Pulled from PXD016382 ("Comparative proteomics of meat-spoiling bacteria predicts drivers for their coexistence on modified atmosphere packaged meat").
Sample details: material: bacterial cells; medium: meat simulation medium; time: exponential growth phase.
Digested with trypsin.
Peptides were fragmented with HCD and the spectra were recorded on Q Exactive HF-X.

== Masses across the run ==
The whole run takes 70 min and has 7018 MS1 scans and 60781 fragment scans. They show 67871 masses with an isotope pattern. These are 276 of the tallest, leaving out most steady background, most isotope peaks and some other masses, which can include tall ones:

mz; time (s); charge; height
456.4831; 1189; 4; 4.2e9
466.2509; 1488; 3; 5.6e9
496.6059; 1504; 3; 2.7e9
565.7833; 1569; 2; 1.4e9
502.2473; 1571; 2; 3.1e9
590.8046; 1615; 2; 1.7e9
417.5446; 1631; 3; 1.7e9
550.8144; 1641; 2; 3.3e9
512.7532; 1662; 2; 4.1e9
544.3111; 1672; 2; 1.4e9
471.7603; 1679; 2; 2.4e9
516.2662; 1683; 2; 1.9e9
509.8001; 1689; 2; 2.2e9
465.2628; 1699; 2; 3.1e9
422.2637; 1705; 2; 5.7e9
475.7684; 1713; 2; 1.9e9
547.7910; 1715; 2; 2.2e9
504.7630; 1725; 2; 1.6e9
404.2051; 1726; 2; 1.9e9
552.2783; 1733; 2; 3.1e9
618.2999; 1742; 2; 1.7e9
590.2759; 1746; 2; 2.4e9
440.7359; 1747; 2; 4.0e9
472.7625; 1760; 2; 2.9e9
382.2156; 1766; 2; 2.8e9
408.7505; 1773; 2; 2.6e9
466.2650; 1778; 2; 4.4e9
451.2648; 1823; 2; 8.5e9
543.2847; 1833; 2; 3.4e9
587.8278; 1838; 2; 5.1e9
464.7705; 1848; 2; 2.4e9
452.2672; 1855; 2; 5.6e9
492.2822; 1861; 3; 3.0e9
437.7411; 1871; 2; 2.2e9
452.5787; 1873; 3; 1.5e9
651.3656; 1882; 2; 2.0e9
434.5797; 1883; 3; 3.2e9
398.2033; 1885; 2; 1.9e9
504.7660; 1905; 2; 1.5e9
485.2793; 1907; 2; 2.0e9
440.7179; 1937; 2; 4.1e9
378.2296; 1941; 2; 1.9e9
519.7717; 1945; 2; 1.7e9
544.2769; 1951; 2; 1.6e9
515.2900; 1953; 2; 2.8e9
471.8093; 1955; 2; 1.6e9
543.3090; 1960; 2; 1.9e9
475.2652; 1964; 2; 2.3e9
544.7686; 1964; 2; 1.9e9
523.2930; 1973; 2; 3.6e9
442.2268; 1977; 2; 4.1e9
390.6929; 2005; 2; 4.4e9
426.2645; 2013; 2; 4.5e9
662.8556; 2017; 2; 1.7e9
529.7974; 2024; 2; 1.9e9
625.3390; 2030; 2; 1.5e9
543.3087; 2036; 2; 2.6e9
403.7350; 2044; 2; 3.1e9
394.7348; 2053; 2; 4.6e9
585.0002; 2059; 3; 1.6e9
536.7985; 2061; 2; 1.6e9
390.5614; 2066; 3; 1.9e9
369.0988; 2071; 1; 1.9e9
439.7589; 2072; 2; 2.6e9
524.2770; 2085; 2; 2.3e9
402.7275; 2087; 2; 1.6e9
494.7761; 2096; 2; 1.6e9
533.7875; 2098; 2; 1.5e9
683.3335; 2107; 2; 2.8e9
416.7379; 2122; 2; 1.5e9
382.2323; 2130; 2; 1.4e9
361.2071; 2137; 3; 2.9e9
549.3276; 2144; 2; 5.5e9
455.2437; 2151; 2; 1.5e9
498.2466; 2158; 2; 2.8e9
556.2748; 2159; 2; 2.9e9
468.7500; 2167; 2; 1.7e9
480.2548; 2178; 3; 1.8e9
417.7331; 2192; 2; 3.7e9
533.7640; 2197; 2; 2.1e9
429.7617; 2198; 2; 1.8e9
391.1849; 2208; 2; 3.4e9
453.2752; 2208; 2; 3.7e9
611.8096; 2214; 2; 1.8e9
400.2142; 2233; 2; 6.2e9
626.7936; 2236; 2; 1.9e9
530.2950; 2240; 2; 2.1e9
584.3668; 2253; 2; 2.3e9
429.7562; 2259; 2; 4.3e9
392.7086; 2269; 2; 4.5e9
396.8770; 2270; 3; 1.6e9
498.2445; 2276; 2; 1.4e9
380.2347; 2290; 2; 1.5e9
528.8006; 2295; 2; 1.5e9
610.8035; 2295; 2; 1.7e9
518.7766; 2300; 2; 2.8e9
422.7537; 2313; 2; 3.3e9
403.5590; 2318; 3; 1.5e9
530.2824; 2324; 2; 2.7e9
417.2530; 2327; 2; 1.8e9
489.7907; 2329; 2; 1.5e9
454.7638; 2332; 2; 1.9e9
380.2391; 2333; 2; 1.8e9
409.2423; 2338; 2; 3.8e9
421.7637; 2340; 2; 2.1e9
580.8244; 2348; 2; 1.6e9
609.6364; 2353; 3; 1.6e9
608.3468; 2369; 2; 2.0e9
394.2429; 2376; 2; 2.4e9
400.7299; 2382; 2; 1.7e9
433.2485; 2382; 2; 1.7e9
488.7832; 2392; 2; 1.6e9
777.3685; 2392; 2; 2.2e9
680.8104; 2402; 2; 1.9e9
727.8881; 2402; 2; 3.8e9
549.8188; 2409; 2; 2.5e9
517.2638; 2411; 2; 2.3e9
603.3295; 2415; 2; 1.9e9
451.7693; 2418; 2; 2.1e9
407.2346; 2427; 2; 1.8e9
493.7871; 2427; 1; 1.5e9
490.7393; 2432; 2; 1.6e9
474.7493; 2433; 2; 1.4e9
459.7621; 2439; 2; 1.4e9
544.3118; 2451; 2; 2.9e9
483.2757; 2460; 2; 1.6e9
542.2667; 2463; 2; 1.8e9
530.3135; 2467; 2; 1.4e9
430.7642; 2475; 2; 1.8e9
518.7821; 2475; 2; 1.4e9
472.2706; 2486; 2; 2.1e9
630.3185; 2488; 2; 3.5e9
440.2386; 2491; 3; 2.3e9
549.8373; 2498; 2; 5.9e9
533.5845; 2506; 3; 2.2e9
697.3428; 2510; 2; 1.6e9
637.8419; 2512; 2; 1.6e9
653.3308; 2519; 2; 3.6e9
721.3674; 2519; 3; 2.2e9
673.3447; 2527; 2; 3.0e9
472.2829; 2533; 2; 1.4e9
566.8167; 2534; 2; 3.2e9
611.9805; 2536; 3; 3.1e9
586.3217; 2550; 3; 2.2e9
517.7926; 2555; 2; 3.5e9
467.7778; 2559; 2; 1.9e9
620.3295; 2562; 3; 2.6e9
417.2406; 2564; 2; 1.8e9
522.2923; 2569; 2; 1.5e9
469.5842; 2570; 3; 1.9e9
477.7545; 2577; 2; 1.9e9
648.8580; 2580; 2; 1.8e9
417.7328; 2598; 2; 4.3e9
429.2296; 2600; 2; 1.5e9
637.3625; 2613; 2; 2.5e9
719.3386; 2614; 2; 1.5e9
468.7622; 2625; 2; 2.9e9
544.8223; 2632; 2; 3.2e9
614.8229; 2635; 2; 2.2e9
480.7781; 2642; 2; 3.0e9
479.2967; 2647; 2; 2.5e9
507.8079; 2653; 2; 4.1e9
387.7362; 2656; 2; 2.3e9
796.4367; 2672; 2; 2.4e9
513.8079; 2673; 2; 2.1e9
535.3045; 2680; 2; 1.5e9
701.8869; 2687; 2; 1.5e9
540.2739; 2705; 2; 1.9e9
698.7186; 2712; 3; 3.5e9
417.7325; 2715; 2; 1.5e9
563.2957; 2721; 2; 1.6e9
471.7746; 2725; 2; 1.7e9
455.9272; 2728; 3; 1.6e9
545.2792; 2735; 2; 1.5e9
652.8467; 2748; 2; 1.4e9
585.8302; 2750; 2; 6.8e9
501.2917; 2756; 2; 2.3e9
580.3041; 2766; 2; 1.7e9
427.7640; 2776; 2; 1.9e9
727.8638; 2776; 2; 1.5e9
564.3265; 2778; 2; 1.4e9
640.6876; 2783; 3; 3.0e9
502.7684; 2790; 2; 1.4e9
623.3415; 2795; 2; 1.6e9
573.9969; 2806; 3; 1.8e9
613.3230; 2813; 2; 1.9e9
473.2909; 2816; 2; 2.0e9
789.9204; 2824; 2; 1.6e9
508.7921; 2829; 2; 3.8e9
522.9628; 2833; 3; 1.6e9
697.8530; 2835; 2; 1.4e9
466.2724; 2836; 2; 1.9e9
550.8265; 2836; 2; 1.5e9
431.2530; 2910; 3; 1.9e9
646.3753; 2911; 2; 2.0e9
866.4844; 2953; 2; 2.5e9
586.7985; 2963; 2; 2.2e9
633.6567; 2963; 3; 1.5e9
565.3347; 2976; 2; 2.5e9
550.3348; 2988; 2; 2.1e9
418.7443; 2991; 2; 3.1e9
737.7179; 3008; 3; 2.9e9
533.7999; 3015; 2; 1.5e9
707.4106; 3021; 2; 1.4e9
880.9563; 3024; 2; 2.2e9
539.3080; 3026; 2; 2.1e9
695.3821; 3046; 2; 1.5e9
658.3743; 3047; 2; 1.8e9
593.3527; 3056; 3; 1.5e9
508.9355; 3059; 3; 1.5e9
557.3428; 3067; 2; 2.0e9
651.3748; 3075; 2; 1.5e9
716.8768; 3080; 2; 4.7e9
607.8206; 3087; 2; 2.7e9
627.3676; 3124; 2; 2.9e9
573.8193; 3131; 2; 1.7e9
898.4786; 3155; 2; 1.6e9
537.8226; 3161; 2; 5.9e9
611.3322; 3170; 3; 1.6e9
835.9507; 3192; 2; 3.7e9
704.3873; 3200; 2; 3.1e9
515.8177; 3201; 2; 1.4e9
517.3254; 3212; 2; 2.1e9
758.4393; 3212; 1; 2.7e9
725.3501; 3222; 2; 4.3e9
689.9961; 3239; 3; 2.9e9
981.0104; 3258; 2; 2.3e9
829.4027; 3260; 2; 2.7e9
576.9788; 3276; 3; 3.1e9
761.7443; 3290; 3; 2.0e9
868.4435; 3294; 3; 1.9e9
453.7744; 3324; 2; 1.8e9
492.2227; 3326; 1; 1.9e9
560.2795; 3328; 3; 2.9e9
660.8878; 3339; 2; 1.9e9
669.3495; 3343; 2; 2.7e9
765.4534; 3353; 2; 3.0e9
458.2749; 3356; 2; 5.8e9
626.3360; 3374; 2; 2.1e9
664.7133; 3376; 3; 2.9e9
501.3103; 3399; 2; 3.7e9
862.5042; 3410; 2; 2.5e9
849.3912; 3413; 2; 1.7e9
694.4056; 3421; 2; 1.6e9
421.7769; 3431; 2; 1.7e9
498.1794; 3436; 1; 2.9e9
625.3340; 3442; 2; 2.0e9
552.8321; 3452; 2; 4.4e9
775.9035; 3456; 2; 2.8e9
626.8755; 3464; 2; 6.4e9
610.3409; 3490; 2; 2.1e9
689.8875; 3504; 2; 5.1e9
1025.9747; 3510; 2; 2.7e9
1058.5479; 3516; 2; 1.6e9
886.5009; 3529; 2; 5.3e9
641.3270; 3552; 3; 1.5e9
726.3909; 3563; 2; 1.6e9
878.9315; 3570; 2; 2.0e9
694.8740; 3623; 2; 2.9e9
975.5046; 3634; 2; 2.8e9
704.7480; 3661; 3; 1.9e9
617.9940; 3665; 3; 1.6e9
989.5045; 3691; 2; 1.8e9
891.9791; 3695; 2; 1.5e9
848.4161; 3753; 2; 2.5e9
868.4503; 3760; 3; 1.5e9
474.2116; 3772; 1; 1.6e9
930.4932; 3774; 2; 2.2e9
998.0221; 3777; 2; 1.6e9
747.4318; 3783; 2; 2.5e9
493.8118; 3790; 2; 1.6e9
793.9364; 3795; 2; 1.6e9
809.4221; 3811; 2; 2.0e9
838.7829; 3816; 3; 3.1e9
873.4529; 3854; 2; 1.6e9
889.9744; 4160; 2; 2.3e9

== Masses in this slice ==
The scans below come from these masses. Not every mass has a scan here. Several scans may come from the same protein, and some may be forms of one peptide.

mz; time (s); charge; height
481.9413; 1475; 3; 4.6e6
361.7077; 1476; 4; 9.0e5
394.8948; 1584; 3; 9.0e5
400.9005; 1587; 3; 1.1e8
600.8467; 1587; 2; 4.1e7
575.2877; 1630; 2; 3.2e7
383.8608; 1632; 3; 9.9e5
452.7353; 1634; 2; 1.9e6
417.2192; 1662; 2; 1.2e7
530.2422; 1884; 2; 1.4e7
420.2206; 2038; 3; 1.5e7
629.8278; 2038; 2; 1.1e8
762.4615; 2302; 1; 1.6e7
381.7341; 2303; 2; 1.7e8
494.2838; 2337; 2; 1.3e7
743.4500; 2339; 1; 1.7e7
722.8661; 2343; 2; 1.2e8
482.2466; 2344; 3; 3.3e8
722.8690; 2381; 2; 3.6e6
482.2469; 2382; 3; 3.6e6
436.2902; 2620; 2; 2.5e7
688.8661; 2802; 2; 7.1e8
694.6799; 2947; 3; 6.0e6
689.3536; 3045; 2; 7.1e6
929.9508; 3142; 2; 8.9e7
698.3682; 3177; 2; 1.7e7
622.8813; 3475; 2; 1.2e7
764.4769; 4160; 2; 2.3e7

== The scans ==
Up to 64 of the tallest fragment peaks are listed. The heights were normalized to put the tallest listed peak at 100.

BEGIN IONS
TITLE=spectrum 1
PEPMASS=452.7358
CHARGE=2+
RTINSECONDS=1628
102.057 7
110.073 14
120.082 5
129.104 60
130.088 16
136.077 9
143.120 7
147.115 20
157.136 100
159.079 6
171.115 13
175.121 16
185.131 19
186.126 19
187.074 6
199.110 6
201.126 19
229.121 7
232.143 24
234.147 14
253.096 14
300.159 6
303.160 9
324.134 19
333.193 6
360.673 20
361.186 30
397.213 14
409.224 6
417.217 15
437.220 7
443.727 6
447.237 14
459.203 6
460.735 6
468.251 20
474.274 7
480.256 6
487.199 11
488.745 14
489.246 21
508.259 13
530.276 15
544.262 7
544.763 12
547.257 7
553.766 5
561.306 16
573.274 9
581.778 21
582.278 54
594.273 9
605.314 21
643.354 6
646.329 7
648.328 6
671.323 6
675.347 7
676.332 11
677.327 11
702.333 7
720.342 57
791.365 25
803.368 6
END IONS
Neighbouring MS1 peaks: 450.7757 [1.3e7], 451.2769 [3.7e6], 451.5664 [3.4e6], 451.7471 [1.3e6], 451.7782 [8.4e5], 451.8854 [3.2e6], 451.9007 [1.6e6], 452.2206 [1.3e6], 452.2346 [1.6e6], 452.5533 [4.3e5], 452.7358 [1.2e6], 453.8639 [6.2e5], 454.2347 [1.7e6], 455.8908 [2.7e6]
Best match: AIDHAYSK
Estimated probability: 99%
Fragment assignments:
110.073	immonium H
129.104	y1-H2O
130.088	y1-NH3
136.077	immonium Y
147.115	y1
157.136	a2
185.131	b2
201.126	internal ID-CO
229.121	internal ID
234.147	y2
253.096	internal DH
300.159	b3
303.160	y5^2
324.134	internal DHA
360.673	y6^2
397.213	y3
409.224	a4
417.217	y7^2
437.220	b4
443.727	precursor-H2O^2
459.203	internal HAYS
468.251	y4
487.199	internal DHAY
508.259	b5
605.314	y5
671.323	b6
702.333	y6-H2O
720.342	y6

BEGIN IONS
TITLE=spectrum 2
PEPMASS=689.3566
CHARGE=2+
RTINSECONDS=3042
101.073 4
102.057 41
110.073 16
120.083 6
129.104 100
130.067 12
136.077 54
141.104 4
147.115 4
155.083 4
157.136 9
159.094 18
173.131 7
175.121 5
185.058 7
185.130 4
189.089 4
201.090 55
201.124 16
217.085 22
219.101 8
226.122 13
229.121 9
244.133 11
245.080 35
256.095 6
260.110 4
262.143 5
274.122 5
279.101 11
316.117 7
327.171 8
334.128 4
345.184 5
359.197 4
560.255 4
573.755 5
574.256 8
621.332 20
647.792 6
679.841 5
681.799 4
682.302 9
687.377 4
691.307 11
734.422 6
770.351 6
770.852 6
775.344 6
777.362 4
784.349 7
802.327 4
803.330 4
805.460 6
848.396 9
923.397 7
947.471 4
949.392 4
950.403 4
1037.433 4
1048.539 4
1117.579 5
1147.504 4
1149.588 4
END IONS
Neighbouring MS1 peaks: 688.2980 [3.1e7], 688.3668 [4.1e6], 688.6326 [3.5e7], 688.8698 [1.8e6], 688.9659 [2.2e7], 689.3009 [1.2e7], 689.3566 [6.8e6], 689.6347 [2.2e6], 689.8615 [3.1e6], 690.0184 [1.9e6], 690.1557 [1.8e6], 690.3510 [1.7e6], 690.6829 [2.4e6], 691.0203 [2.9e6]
Best match: N[Deamidated]LTDQALPYVDK
Estimated probability: 80%
Fragment assignments:
101.073	immonium Q
129.104	y1-H2O
136.077	immonium Y
147.115	y1
201.124	a2
229.121	b2
244.133	y2-H2O
262.143	y2
359.197	y6-NH3^2
621.332	y5
734.422	y6
805.460	y7
1048.539	y9
1149.588	y10

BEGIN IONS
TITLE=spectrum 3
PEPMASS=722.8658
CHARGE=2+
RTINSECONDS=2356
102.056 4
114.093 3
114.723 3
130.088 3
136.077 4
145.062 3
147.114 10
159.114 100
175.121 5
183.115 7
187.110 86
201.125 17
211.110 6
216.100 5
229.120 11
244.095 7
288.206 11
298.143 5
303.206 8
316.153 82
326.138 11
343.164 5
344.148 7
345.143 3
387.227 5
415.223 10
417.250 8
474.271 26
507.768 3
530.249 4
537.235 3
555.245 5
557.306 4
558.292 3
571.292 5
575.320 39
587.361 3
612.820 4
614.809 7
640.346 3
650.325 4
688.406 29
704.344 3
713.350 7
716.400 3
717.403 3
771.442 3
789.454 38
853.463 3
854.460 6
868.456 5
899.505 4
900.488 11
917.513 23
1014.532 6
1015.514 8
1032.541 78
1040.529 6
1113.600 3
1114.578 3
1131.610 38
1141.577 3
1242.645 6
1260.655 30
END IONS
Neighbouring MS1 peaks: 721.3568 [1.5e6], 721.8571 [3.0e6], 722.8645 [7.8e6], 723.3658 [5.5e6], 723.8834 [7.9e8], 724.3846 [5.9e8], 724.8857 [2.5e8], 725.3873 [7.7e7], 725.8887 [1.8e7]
Best match: YGDQIDIAADHVK
Estimated probability: 90%
Fragment assignments:
130.088	y1-NH3
136.077	immonium Y
147.114	y1
612.820	y11^2
640.346	y6
868.456	y8

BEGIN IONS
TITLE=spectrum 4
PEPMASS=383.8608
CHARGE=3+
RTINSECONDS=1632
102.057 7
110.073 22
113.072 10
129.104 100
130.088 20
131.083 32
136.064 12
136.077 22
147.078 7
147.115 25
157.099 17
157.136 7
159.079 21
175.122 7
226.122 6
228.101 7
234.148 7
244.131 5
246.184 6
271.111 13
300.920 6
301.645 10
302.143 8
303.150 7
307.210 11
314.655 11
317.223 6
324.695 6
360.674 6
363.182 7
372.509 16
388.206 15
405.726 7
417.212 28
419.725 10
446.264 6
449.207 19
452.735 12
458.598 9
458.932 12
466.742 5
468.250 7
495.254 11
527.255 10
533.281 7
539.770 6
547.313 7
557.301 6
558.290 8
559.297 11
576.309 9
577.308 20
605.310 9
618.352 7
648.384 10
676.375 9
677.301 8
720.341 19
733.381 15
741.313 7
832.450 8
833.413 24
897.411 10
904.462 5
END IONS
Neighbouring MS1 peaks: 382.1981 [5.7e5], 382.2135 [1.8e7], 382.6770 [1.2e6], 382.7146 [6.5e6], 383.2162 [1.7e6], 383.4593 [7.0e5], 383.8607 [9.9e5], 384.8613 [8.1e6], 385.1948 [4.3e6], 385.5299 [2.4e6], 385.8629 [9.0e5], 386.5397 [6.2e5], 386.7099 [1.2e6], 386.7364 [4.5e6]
Relative to scan 1, this peptide measures about 245.10 Da heavier. Recurring here: scan 1's y1, y2, y4, y5, y6, y6^2 and y7^2.
Best match: ASSAIDHAYSK
Estimated probability: 99%
Fragment assignments:
110.073	immonium H
129.104	y1-H2O
130.088	y1-NH3
131.083	a2
136.077	immonium Y
147.115	y1
159.079	b2
228.101	b3-H2O
234.148	y2
360.674	y6^2
417.212	y7^2
452.735	y8^2
468.250	y4
527.255	b6-H2O
539.770	y10^2
605.310	y5
720.341	y6
904.462	y8

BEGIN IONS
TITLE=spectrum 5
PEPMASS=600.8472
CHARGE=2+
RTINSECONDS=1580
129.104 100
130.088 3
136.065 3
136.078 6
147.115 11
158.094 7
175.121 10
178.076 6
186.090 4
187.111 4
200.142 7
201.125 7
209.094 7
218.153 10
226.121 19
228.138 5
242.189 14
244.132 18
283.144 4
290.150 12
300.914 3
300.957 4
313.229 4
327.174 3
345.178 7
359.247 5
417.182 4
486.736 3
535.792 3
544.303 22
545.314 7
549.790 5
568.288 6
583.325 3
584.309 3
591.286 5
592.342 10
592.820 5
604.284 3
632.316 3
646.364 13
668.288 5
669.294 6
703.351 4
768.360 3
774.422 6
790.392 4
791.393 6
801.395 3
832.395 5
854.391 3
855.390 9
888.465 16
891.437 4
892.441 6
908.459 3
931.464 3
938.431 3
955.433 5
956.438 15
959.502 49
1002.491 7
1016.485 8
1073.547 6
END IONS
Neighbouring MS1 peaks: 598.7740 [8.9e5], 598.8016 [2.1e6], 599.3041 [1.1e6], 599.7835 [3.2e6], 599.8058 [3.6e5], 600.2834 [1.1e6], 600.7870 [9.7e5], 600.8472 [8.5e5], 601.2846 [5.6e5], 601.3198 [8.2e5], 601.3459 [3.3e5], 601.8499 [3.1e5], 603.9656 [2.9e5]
Best match: LKANQTGEALR
Estimated probability: 99%
Fragment assignments:
158.094	y1-NH3
175.121	y1
242.189	b2
313.229	b3
359.247	y3
535.792	y10-NH3^2
544.303	y10^2
545.314	y5
592.342	precursor-NH3^2
646.364	y6
774.422	y7
888.465	y8
959.502	y9

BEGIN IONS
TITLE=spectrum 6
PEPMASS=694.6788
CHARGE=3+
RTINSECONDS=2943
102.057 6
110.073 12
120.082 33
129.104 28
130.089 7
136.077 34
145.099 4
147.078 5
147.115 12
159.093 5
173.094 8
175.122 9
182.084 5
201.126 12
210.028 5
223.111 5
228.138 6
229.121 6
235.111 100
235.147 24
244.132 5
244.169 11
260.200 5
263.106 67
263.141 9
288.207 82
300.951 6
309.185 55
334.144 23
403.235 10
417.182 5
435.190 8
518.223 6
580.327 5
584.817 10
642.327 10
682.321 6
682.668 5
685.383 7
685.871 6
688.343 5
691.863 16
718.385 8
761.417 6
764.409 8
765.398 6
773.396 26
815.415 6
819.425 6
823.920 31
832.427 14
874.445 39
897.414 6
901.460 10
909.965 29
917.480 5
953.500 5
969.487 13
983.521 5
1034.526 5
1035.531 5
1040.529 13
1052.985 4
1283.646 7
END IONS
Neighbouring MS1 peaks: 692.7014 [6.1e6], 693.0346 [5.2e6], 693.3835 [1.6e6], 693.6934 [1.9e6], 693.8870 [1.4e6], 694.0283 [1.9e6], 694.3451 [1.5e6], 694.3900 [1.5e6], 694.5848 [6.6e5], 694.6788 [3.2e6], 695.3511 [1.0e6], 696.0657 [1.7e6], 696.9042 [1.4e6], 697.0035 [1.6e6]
Best match: DFATTYVDKAHNSLDDLR as its M+1 isotope
Estimated probability: 99%
Fragment assignments:
110.073	immonium H
120.082	immonium F
136.077	immonium Y
145.099	internal AT-CO
173.094	internal AT
175.122	y1
201.126	internal SL
229.121	internal LD
235.111	a2
235.147	internal YV-CO
244.132	internal DK
263.106	b2
263.141	internal YV
288.207	y2
334.144	b3
403.235	y3
417.182	b4-H2O
435.190	b4
584.817	y10^2
642.327	y11^2
682.321	b12^2
688.343	precursor-H2O^3
691.863	y12^2
718.385	y6
773.396	y13^2
823.920	y14^2
832.427	y7
874.445	y15^2
897.414	b16^2
909.965	y16^2
969.487	y8
1040.529	y9
1283.646	y11

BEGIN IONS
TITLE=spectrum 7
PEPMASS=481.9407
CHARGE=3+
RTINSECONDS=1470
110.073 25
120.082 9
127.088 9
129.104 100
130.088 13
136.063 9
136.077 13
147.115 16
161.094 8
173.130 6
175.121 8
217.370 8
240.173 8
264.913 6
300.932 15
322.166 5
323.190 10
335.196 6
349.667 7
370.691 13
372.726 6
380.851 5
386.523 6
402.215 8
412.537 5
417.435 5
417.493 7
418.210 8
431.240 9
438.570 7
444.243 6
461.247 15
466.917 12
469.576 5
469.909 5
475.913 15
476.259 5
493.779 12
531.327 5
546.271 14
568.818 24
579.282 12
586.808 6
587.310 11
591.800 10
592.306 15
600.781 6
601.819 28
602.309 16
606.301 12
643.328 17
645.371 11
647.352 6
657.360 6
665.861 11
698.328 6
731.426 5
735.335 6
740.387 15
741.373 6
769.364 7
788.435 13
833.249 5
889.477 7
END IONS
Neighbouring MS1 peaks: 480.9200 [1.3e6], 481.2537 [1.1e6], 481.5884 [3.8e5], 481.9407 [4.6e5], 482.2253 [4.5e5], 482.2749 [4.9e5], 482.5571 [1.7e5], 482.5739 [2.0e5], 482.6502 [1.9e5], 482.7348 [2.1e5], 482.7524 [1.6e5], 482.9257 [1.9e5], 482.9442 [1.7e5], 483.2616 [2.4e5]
Against scan 5, the neutral mass is about 243.12 Da heavier. Moved by the same mass, divided by the ion's charge: scan 5's y5 to 788.435 (y7 here), y6 to 889.477 (y8 here), y10^2 to 665.861 (y12^2 here).
Best match: LKANQTGEALRDK
Estimated probability: 90%
Fragment assignments:
129.104	y1-H2O
130.088	y1-NH3
147.115	y1
444.243	y12^3
476.259	precursor-NH3^3
531.327	y4
601.819	y11^2
657.360	y12-NH3^2
665.861	y12^2
788.435	y7
889.477	y8

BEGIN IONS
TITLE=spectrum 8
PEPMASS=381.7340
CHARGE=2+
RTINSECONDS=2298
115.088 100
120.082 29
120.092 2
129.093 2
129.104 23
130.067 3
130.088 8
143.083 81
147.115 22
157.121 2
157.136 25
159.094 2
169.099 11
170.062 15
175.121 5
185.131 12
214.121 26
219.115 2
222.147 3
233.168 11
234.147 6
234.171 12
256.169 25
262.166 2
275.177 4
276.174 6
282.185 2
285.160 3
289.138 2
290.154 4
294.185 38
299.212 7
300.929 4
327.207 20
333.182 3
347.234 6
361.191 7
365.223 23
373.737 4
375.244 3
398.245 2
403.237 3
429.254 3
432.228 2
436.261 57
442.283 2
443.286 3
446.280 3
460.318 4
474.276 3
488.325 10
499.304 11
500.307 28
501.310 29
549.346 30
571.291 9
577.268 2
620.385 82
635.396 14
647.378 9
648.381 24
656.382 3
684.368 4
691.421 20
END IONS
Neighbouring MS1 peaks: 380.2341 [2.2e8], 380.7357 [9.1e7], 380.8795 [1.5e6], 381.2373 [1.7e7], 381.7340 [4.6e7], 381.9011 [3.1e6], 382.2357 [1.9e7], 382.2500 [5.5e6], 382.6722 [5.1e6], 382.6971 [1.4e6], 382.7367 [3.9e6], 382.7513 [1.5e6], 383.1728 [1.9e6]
Best match: AAAIAAFK
Estimated probability: 99%
Fragment assignments:
115.088	a2
120.082	immonium F
129.104	y1-H2O
130.088	y1-NH3
143.083	b2
147.115	y1
157.136	internal AI-CO
185.131	internal AI
214.121	b3
219.115	internal AF
256.169	internal AAI
275.177	y5^2
276.174	y2-H2O
290.154	internal AAF
294.185	y2
299.212	a4
327.207	b4
365.223	y3
398.245	b5
403.237	internal IAAF
436.261	y4
549.346	y5
620.385	y6
691.421	y7

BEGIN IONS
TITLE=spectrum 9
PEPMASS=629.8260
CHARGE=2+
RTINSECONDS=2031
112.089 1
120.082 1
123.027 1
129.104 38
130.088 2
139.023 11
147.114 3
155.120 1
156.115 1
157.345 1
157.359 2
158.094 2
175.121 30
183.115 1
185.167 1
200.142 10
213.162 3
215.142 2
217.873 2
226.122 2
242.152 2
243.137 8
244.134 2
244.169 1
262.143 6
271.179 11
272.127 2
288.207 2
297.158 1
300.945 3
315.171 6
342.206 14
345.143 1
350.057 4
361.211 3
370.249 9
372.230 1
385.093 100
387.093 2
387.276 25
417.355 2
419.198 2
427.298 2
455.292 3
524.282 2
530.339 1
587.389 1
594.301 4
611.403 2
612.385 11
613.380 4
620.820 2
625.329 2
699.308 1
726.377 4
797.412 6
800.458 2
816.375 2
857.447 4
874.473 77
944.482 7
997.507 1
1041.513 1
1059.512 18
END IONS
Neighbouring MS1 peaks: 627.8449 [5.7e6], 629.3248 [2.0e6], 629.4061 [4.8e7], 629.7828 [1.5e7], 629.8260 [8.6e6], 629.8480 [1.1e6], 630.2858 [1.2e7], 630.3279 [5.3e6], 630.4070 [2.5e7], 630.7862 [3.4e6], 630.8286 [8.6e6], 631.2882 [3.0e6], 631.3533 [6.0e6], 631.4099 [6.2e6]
Best match: AKDFATTYVDK
Estimated probability: 99%
Fragment assignments:
120.082	immonium F
129.104	y1-H2O
130.088	y1-NH3
147.114	y1
183.115	b2-NH3
200.142	b2
244.134	y2-H2O
262.143	y2
297.158	b3-H2O
315.171	b3
361.211	y3
524.282	y4
594.301	y10^2
620.820	precursor-H2O^2
625.329	y5
726.377	y6
797.412	y7
944.482	y8
997.507	b9
1041.513	y9-H2O
1059.512	y9

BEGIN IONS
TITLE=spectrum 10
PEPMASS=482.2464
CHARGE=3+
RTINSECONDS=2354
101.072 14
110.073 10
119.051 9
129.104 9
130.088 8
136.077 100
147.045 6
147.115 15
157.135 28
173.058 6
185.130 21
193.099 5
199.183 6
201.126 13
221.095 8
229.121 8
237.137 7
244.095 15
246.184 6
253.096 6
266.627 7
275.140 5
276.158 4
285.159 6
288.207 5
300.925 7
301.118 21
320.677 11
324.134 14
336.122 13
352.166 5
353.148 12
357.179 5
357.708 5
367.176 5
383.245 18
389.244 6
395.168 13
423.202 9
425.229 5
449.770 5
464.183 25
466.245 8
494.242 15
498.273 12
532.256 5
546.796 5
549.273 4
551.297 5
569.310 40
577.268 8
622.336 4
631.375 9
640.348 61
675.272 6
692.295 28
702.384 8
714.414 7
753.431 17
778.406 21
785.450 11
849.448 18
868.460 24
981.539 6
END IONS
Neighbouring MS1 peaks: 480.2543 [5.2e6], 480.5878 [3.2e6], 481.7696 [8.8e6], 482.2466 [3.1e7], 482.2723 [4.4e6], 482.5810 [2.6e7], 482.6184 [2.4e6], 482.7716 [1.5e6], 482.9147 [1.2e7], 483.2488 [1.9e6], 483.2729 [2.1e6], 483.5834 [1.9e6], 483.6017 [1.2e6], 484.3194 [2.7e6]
The same neutral mass as scan 3, in a different charge state and at about the same time. The peaks in common include scan 3's y1, y6 and y8.
Best match: YGDQIDIAADHVK
Estimated probability: 99%
Fragment assignments:
101.072	immonium Q
110.073	immonium H
129.104	y1-H2O
130.088	y1-NH3
136.077	immonium Y
147.115	y1
157.135	internal IA-CO
173.058	internal GD
185.130	internal IA
193.099	a2
201.126	internal ID-CO
221.095	b2
229.121	internal ID
237.137	internal HV
244.095	internal DQ
246.184	y2
253.096	internal DH
285.159	y5^2
301.118	internal GDQ
320.677	y6^2
324.134	internal ADH
336.122	b3
352.166	internal DHV
357.179	internal DQI
383.245	y3
423.202	internal ADHV
464.183	b4
498.273	y4
546.796	y10-NH3^2
549.273	a5
551.297	y5-H2O
569.310	y5
577.268	b5
622.336	y6-H2O
640.348	y6
675.272	b6-NH3
692.295	b6
753.431	y7
868.460	y8
981.539	y9

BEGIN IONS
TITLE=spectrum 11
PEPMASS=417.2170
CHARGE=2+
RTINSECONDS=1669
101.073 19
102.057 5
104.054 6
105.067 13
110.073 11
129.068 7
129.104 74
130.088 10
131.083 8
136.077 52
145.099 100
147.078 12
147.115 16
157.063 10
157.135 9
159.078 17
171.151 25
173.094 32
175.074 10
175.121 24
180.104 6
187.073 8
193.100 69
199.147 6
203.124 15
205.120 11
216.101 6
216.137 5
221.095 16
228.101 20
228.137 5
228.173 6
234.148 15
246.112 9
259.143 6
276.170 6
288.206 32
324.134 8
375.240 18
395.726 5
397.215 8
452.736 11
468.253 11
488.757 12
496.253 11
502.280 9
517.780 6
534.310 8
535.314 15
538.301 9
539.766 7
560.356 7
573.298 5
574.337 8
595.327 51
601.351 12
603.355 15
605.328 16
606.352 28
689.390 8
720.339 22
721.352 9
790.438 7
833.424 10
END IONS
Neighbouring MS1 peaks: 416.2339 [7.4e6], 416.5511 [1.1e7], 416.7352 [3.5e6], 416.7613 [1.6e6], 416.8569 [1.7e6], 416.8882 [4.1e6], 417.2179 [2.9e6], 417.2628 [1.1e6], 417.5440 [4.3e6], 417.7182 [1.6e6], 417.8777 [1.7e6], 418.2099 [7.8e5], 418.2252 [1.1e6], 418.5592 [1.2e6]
Relative to scan 1, this peptide measures about 71.04 Da lighter. Shared peaks include that scan's y1, y2, y3, y4 and y6.
Best match: IDHAYSK
Estimated probability: 85%
Fragment assignments:
110.073	immonium H
129.104	y1-H2O
130.088	y1-NH3
136.077	immonium Y
147.115	y1
216.137	y2-H2O
234.148	y2
397.215	y3
468.253	y4
720.339	y6
833.424	precursor

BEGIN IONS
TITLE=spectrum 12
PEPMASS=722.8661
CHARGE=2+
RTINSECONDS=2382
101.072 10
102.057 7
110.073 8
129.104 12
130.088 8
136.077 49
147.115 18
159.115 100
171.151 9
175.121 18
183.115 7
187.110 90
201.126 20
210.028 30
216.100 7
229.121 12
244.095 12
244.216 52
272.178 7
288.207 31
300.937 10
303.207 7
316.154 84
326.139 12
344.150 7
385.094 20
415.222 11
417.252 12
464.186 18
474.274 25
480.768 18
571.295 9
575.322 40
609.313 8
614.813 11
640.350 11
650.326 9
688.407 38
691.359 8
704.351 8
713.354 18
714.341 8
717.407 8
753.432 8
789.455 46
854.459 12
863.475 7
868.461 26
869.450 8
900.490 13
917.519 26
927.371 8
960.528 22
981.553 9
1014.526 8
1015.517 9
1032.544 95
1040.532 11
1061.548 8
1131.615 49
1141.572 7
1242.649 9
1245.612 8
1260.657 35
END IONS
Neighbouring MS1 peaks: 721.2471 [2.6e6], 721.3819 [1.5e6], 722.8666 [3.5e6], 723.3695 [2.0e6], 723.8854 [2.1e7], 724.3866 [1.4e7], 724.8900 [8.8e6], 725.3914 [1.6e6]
The same neutral mass as scan 10, at another charge and at about the same time. The peaks in common include scan 10's b4, y1, y6, y7, y8 and y9.
Best match: YGDQIDIAADHVK
Estimated probability: 90%
Fragment assignments:
101.072	immonium Q
110.073	immonium H
129.104	y1-H2O
130.088	y1-NH3
136.077	immonium Y
147.115	y1
464.186	b4
640.350	y6
714.341	precursor-NH3^2
753.432	y7
868.461	y8
981.553	y9

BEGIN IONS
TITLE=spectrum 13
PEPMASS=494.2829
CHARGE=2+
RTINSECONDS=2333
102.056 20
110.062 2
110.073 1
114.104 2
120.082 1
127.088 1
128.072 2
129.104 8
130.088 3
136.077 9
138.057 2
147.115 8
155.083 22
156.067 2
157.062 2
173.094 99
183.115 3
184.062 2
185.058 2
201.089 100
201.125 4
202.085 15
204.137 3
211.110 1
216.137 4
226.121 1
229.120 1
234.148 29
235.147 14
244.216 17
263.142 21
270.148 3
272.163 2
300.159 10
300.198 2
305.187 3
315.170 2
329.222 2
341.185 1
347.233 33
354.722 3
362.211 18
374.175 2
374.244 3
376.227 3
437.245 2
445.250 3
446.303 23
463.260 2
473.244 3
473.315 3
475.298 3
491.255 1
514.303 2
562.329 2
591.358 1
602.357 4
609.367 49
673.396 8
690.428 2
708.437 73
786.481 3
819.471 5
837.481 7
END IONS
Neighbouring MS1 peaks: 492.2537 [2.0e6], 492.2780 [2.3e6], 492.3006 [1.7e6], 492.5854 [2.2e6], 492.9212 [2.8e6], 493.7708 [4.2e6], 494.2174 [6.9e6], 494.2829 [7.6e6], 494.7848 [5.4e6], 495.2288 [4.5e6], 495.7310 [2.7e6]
Best match: SNIAEVGLGK
Estimated probability: 90%
Fragment assignments:
102.056	immonium E
129.104	y1-H2O
130.088	y1-NH3
147.115	y1
185.058	b2-NH3
202.085	b2
204.137	y2
300.198	y3-NH3
315.170	b3
374.244	y4
473.315	y5
602.357	y6
673.396	y7
786.481	y8

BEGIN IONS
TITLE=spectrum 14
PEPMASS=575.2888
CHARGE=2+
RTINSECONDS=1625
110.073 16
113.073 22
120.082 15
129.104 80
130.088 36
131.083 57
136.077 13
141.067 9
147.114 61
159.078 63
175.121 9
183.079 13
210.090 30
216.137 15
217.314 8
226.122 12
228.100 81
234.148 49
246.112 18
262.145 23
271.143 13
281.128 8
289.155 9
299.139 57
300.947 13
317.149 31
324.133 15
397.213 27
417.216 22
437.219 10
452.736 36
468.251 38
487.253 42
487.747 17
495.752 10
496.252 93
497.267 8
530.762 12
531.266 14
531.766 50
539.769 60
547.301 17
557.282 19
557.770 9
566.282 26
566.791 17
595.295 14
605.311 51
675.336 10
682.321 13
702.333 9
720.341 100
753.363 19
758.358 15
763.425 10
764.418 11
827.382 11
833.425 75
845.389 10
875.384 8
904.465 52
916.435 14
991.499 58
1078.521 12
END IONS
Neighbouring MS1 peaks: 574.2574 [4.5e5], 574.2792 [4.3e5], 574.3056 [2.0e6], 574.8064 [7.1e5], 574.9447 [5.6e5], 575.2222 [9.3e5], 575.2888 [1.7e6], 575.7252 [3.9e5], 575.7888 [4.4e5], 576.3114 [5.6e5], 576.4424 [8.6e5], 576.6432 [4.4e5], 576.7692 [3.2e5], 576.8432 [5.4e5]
Same neutral mass as scan 4, in a different charge state and at about the same time. Shared peaks include scan 4's y2, y4, y5, y6, y7^2, y8, y8^2 and y10^2.
Best match: ASSAIDHAYSK
Estimated probability: 99%
Fragment assignments:
110.073	immonium H
129.104	y1-H2O
130.088	y1-NH3
131.083	a2
136.077	immonium Y
141.067	b2-H2O
147.114	y1
159.078	b2
216.137	y2-H2O
228.100	b3-H2O
234.148	y2
246.112	b3
289.155	a4
299.139	b4-H2O
317.149	b4
324.133	internal DHA
397.213	y3
417.216	y7^2
437.219	internal AIDH
452.736	y8^2
468.251	y4
496.252	y9^2
530.762	y10-H2O^2
531.266	y10-H2O^2 M+1
539.769	y10^2
566.282	precursor-H2O^2
605.311	y5
682.321	b7
702.333	y6-H2O
720.341	y6
753.363	b8
833.425	y7
904.465	y8
916.435	b9
991.499	y9
1078.521	y10

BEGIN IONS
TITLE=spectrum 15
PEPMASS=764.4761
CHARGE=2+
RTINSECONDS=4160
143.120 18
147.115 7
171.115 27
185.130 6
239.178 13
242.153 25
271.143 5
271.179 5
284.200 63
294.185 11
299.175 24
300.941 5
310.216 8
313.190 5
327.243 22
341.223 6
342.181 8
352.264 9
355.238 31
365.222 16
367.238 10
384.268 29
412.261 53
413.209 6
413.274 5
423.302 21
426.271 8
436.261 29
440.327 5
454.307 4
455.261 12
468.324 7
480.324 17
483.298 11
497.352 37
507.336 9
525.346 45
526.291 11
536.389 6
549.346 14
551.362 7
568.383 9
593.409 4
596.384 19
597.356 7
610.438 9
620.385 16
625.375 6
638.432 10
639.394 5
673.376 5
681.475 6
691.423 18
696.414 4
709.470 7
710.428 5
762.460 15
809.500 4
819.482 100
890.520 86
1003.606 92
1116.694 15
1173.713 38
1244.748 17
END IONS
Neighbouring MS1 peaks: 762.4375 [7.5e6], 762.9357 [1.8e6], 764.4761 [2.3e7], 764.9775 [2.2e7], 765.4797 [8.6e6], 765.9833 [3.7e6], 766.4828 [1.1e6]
Compared with scan 8, this peptide measures about 765.48 Da heavier. Shared peaks include scan 8's y1, y2, y3, y4, y5, y6 and y7.
Best match: GILAGILAGAAAIAAFK
Estimated probability: 99%
Fragment assignments:
143.120	a2
147.115	y1
171.115	b2
185.130	internal LA
242.153	internal LAG
271.143	internal AGAA
284.200	b3
294.185	y2
313.190	internal LAGA
327.243	a4
355.238	b4
365.222	y3
384.268	a5
412.261	b5
436.261	y4
497.352	a6
507.336	b6-H2O
525.346	b6
549.346	y5
610.438	a7
620.385	y6
638.432	b7
681.475	a8
691.423	y7
709.470	b8
762.460	y8
819.482	y9
890.520	y10
1003.606	y11
1116.694	y12
1173.713	y13
1244.748	y14

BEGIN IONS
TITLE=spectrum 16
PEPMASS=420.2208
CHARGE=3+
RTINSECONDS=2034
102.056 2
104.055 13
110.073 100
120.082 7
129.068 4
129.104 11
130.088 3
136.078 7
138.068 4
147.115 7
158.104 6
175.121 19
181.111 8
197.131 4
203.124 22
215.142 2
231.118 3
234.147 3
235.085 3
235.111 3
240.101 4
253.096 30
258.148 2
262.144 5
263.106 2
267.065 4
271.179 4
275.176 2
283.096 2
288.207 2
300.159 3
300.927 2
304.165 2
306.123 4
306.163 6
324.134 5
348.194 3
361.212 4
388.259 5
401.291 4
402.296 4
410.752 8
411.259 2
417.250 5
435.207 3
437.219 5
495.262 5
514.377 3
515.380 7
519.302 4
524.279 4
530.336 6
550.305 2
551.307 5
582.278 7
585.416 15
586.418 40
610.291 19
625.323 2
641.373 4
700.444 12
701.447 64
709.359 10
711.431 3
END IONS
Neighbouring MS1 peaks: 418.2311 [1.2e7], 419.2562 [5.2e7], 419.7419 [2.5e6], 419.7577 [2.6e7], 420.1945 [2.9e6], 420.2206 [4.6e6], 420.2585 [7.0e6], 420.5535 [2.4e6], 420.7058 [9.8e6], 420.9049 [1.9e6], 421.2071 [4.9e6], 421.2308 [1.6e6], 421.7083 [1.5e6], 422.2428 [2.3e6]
Same neutral mass as scan 9, at another charge and at about the same time. Shared peaks include that scan's y1, y2, y3, y4 and y5.
Best match: AKDFATTYVDK
Estimated probability: 90%
Fragment assignments:
120.082	immonium F
129.104	y1-H2O
130.088	y1-NH3
136.078	immonium Y
147.115	y1
181.111	y3^2
262.144	y2
304.165	y5-H2O^2
361.212	y3
524.279	y4
625.323	y5
709.359	y6-NH3
Probable co-eluting peptide: HDAIILR (2+, m/z 419.26): y1 175.121, b2 253.096, y2 288.207, b3 324.134, y3 401.291, b4 437.219, y4 514.377, b5 550.305, y5 585.416, y6 700.444

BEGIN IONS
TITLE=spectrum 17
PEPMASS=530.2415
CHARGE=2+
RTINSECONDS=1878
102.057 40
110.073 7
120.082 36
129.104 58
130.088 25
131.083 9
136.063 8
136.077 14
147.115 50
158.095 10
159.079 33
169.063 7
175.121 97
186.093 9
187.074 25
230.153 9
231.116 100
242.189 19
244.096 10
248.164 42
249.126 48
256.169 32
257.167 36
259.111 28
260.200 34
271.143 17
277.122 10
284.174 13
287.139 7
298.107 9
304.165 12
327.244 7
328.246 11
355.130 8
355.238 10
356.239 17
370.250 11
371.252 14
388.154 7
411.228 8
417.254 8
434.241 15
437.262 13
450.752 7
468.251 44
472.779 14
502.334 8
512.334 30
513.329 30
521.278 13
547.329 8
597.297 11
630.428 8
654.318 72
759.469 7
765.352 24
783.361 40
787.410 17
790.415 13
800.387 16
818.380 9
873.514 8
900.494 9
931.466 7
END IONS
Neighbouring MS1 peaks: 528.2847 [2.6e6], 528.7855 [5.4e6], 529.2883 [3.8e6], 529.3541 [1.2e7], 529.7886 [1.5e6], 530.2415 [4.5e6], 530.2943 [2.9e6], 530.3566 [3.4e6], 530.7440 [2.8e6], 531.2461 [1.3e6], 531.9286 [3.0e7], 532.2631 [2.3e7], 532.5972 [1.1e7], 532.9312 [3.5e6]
Best match: EFEGEGYTK
Estimated probability: 99%
Fragment assignments:
102.057	a1
120.082	immonium F
129.104	y1-H2O
130.088	y1-NH3
136.077	immonium Y
147.115	y1
230.153	y2-H2O
244.096	internal GEG
248.164	y2
249.126	a2
259.111	b2-H2O
277.122	b2
388.154	b3-H2O
411.228	y3
468.251	y4
597.297	y5
654.318	y6
765.352	y7-H2O
783.361	y7

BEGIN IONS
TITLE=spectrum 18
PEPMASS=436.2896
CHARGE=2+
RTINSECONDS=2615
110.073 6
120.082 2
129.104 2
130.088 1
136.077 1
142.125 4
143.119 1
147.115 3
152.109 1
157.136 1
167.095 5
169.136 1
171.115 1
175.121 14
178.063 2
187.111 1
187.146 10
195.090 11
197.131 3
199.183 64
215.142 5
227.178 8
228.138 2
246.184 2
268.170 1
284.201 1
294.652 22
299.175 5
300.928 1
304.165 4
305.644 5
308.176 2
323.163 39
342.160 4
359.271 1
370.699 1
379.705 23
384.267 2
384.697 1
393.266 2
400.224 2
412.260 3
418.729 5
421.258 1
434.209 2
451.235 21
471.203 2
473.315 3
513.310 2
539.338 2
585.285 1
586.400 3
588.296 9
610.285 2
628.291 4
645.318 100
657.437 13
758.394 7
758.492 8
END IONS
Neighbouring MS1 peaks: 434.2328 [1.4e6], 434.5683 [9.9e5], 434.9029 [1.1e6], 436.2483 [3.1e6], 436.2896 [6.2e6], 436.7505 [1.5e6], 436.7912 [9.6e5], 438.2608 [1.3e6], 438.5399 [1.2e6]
Best match: ITAINIVK
Estimated probability: 90%
Fragment assignments:
129.104	y1-H2O
130.088	y1-NH3
147.115	y1
187.146	a2
197.131	b2-H2O
215.142	b2
246.184	y2
268.170	b3-H2O
359.271	y3
473.315	y4
513.310	b5
586.400	y5
657.437	y6
758.492	y7

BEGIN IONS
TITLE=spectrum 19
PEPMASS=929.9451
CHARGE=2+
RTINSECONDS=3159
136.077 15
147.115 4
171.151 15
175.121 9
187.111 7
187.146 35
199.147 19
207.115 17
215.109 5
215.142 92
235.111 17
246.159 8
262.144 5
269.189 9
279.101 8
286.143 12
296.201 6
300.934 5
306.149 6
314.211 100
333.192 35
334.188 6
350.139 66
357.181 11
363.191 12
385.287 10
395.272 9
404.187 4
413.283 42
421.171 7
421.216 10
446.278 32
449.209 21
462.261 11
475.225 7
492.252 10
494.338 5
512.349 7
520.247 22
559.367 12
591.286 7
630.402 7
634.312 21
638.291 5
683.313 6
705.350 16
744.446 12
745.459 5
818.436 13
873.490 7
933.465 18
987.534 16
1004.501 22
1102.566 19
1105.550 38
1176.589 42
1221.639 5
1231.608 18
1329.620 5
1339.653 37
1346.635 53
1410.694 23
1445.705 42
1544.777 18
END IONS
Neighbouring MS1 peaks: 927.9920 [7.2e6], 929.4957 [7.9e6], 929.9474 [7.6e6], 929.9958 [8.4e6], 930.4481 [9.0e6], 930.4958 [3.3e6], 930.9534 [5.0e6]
Best match: AYDVAYATADLAGDVTDK
Estimated probability: 90%
Fragment assignments:
136.077	immonium Y
147.115	y1
207.115	a2
235.111	b2
262.144	y2
286.143	internal DVA
306.149	internal AYA
350.139	b3
357.181	internal DLAG
363.191	y3
421.216	a4
449.209	b4
462.261	y4
492.252	a5
520.247	b5
634.312	y6
683.313	b6
705.350	y7
818.436	y8
933.465	y9
1004.501	y10
1105.550	y11
1176.589	y12
1339.653	y13
1410.694	y14
Probable co-eluting peptide: TLVVVDEDNENAILSAR (2+, m/z 929.49): y1 175.121, b2 215.142, y2 246.159, b3 314.211, y3 333.192, b4 413.283, y4 446.278, b5 512.349, y5 559.367, y6 630.402, y7 744.446, y8 873.490, y9 987.534, y10 1102.566, y11 1231.608, y12 1346.635, y13 1445.705, y14 1544.777

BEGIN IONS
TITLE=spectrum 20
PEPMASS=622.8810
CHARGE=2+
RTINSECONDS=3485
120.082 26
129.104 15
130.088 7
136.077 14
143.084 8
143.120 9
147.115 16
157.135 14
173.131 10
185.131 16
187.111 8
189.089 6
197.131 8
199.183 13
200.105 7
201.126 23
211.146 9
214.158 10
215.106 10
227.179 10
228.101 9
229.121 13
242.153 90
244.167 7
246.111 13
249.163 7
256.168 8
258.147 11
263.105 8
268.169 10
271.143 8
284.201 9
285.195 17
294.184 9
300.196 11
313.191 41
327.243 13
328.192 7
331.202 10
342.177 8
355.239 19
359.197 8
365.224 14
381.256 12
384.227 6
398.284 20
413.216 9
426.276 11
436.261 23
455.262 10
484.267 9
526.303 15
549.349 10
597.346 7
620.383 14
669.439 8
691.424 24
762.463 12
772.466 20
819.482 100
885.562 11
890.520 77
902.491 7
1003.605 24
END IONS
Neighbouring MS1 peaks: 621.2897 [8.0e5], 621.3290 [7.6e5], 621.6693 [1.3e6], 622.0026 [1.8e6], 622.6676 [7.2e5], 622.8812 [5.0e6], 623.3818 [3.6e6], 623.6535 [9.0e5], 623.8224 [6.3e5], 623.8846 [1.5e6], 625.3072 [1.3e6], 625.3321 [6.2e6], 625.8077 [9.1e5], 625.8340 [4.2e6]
Against scan 15, this peptide measures about 283.19 Da lighter. Recurring here: that scan's y4, y5, y6, y7, y8, y9, y10 and y11. Moved by the same mass: that scan's b6 to 242.153 (b3 here), b7 to 355.239 (b4 here), b8 to 426.276 (b5 here).
Best match: AGILAGAAAIAAFK
Estimated probability: 99%
Fragment assignments:
120.082	immonium F
129.104	y1-H2O
130.088	y1-NH3
143.084	internal AA
147.115	y1
157.135	internal LA-CO
185.131	internal LA
199.183	internal IL-CO
200.105	internal AGA
214.158	a3
227.179	internal IL
242.153	b3
256.168	internal AAI
271.143	internal AGAA
284.201	internal GIL
294.184	y2
313.191	internal LAGA
327.243	a4
355.239	b4
365.224	y3
398.284	a5
426.276	b5
436.261	y4
549.349	y5
620.383	y6
691.424	y7
762.463	y8
819.482	y9
890.520	y10
1003.605	y11

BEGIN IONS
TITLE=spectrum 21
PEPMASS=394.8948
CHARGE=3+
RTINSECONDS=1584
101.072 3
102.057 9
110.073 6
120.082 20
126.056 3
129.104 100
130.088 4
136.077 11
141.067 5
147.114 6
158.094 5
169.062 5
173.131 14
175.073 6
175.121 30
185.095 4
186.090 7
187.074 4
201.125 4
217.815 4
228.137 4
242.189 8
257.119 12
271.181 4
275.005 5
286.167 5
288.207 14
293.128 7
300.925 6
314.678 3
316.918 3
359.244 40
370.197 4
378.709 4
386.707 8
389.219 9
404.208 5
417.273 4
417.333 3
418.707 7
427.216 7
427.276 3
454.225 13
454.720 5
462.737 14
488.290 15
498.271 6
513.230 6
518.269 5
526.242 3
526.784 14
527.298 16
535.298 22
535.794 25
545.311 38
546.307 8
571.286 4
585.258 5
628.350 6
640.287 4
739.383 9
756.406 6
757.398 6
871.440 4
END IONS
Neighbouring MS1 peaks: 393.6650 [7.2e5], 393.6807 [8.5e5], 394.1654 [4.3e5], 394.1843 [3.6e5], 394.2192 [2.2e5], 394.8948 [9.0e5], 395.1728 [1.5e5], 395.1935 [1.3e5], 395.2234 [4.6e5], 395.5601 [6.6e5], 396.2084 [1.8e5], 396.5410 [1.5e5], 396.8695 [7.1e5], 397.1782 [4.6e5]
Best match: none found

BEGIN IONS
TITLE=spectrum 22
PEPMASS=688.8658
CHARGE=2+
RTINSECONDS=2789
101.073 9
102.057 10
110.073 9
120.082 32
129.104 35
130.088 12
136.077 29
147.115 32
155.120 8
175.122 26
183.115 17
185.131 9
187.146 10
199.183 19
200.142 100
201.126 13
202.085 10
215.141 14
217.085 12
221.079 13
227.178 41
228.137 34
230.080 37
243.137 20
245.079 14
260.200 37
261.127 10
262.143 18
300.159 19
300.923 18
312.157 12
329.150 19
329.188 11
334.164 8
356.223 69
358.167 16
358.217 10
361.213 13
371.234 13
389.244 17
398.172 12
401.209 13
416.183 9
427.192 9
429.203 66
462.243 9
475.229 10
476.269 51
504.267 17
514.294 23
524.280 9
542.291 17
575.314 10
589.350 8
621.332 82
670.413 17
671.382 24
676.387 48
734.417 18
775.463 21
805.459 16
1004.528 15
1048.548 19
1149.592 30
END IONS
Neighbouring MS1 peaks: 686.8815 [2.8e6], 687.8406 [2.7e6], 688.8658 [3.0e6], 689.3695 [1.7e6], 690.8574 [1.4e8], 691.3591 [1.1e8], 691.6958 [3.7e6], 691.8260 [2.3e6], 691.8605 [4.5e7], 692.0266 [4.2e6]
Best match: NLTDQALPYVDK
Estimated probability: 99%
Fragment assignments:
101.073	immonium Q
129.104	y1-H2O
130.088	y1-NH3
136.077	immonium Y
147.115	y1
200.142	a2
228.137	b2
262.143	y2
312.157	b3-NH3
329.188	b3
361.213	y3
416.183	internal TDQA
427.192	b4-NH3
475.229	internal PYVD
524.280	y4
621.332	y5
734.417	y6
805.459	y7
1048.548	y9
1149.592	y10

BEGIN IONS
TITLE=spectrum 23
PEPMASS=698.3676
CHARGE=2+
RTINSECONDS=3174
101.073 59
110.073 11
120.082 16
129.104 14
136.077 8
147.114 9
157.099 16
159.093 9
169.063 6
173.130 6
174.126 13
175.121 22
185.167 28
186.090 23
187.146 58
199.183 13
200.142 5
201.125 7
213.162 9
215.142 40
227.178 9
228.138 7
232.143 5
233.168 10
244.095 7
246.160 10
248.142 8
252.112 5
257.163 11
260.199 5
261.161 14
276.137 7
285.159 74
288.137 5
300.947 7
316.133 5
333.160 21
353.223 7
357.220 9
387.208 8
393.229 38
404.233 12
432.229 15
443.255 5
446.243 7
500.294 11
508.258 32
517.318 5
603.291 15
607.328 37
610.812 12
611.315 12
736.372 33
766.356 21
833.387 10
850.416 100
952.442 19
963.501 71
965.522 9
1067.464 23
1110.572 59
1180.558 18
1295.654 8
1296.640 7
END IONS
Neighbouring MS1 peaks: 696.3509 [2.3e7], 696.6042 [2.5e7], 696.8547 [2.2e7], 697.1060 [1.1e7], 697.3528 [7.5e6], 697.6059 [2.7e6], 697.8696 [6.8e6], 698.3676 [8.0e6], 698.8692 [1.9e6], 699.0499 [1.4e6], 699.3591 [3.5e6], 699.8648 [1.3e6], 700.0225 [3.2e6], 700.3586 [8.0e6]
Best match: VGQFLNEVDFAR as its M+1 isotope
Estimated probability: 99%
Fragment assignments:
101.073	immonium Q
120.082	immonium F
129.104	a2
157.099	b2
175.121	y1
186.090	internal GQ
200.142	internal LN-CO
228.138	internal LN
233.168	internal FL-CO
244.095	internal NE
246.160	y2
248.142	internal QF-CO
257.163	a3
261.161	internal FL
276.137	internal QF
285.159	b3
333.160	internal GQF
393.229	y3
404.233	a4
432.229	b4
446.243	internal GQFL
508.258	y4
607.328	y5
610.812	y10-H2O^2
611.315	y10-H2O^2 M+1
736.372	y6
833.387	y7-NH3
850.416	y7
963.501	y8
1110.572	y9
1295.654	y11

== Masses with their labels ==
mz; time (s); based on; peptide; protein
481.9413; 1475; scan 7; LKANQTGEALRDK; YtxH domain-containing protein (A0AB35FY19)
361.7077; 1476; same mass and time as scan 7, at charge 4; LKANQTGEALRDK; YtxH domain-containing protein (A0AB35FY19)
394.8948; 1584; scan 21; unknown; -
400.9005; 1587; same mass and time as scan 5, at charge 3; LKANQTGEALR; YtxH domain-containing protein (A0AB35FY19)
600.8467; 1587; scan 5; LKANQTGEALR; YtxH domain-containing protein (A0AB35FY19)
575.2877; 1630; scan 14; ASSAIDHAYSK; rpsT
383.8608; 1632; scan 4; ASSAIDHAYSK; rpsT
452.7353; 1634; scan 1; AIDHAYSK; rpsT
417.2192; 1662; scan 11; IDHAYSK; rpsT
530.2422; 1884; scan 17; EFEGEGYTK; Histidine phosphatase family protein (A0AB35G0U8)
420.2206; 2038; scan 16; AKDFATTYVDK; YtxH domain-containing protein (A0AB35FY19)
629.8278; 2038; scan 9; AKDFATTYVDK; YtxH domain-containing protein (A0AB35FY19)
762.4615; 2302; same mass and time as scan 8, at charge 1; AAAIAAFK; YtxH domain-containing protein (A0AB35FY19)
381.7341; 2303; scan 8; AAAIAAFK; YtxH domain-containing protein (A0AB35FY19)
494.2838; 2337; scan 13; SNIAEVGLGK; Histidine phosphatase family protein (A0AB35G0U8)
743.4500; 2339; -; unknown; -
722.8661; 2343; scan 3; YGDQIDIAADHVK; YtxH domain-containing protein (A0AB35FY19)
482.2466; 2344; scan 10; YGDQIDIAADHVK; YtxH domain-containing protein (A0AB35FY19)
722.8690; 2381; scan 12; YGDQIDIAADHVK; YtxH domain-containing protein (A0AB35FY19)
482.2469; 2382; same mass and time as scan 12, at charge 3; YGDQIDIAADHVK; YtxH domain-containing protein (A0AB35FY19)
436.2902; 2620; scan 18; ITAINIVK; Histidine phosphatase family protein (A0AB35G0U8)
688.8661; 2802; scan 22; NLTDQALPYVDK; YtxH domain-containing protein (A0AB35FY19)
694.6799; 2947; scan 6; DFATTYVDKAHNSLDDLR as its M+1 isotope; YtxH domain-containing protein (A0AB35FY19)
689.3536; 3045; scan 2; N[Deamidated]LTDQALPYVDK (uncertain); YtxH domain-containing protein (A0AB35FY19), if the peptide is right
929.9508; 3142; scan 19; AYDVAYATADLAGDVTDK; YtxH domain-containing protein (A0AB35FY19)
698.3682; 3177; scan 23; VGQFLNEVDFAR as its M+1 isotope; Histidine phosphatase family protein (A0AB35G0U8)
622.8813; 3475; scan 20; AGILAGAAAIAAFK; YtxH domain-containing protein (A0AB35FY19)
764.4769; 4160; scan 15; GILAGILAGAAAIAAFK; YtxH domain-containing protein (A0AB35FY19)

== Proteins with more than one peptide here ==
- Scans 1, 4, 11 and 14: 3 peptides of Small ribosomal subunit protein bS20 (rpsT, A0AB35G214). These scans cover residues 53-63 of its 83 residues.
- Scans 3, 5, 6, 7, 8, 9, 10, 12, 15, 16, 19, 20 and 22: 10 peptides of YtxH domain-containing protein (KII88_01595, A0AB35FY19). These scans cover residues 6-22, 34-64 and 80-124 of its 196 residues. Scan 2 may belong here too.
- Scans 13, 17, 18 and 23: 4 peptides of Histidine phosphatase family protein (KII88_07445, A0AB35G0U8). These scans cover residues 40-51, 62-69, 81-90 and 121-129 of its 217 residues.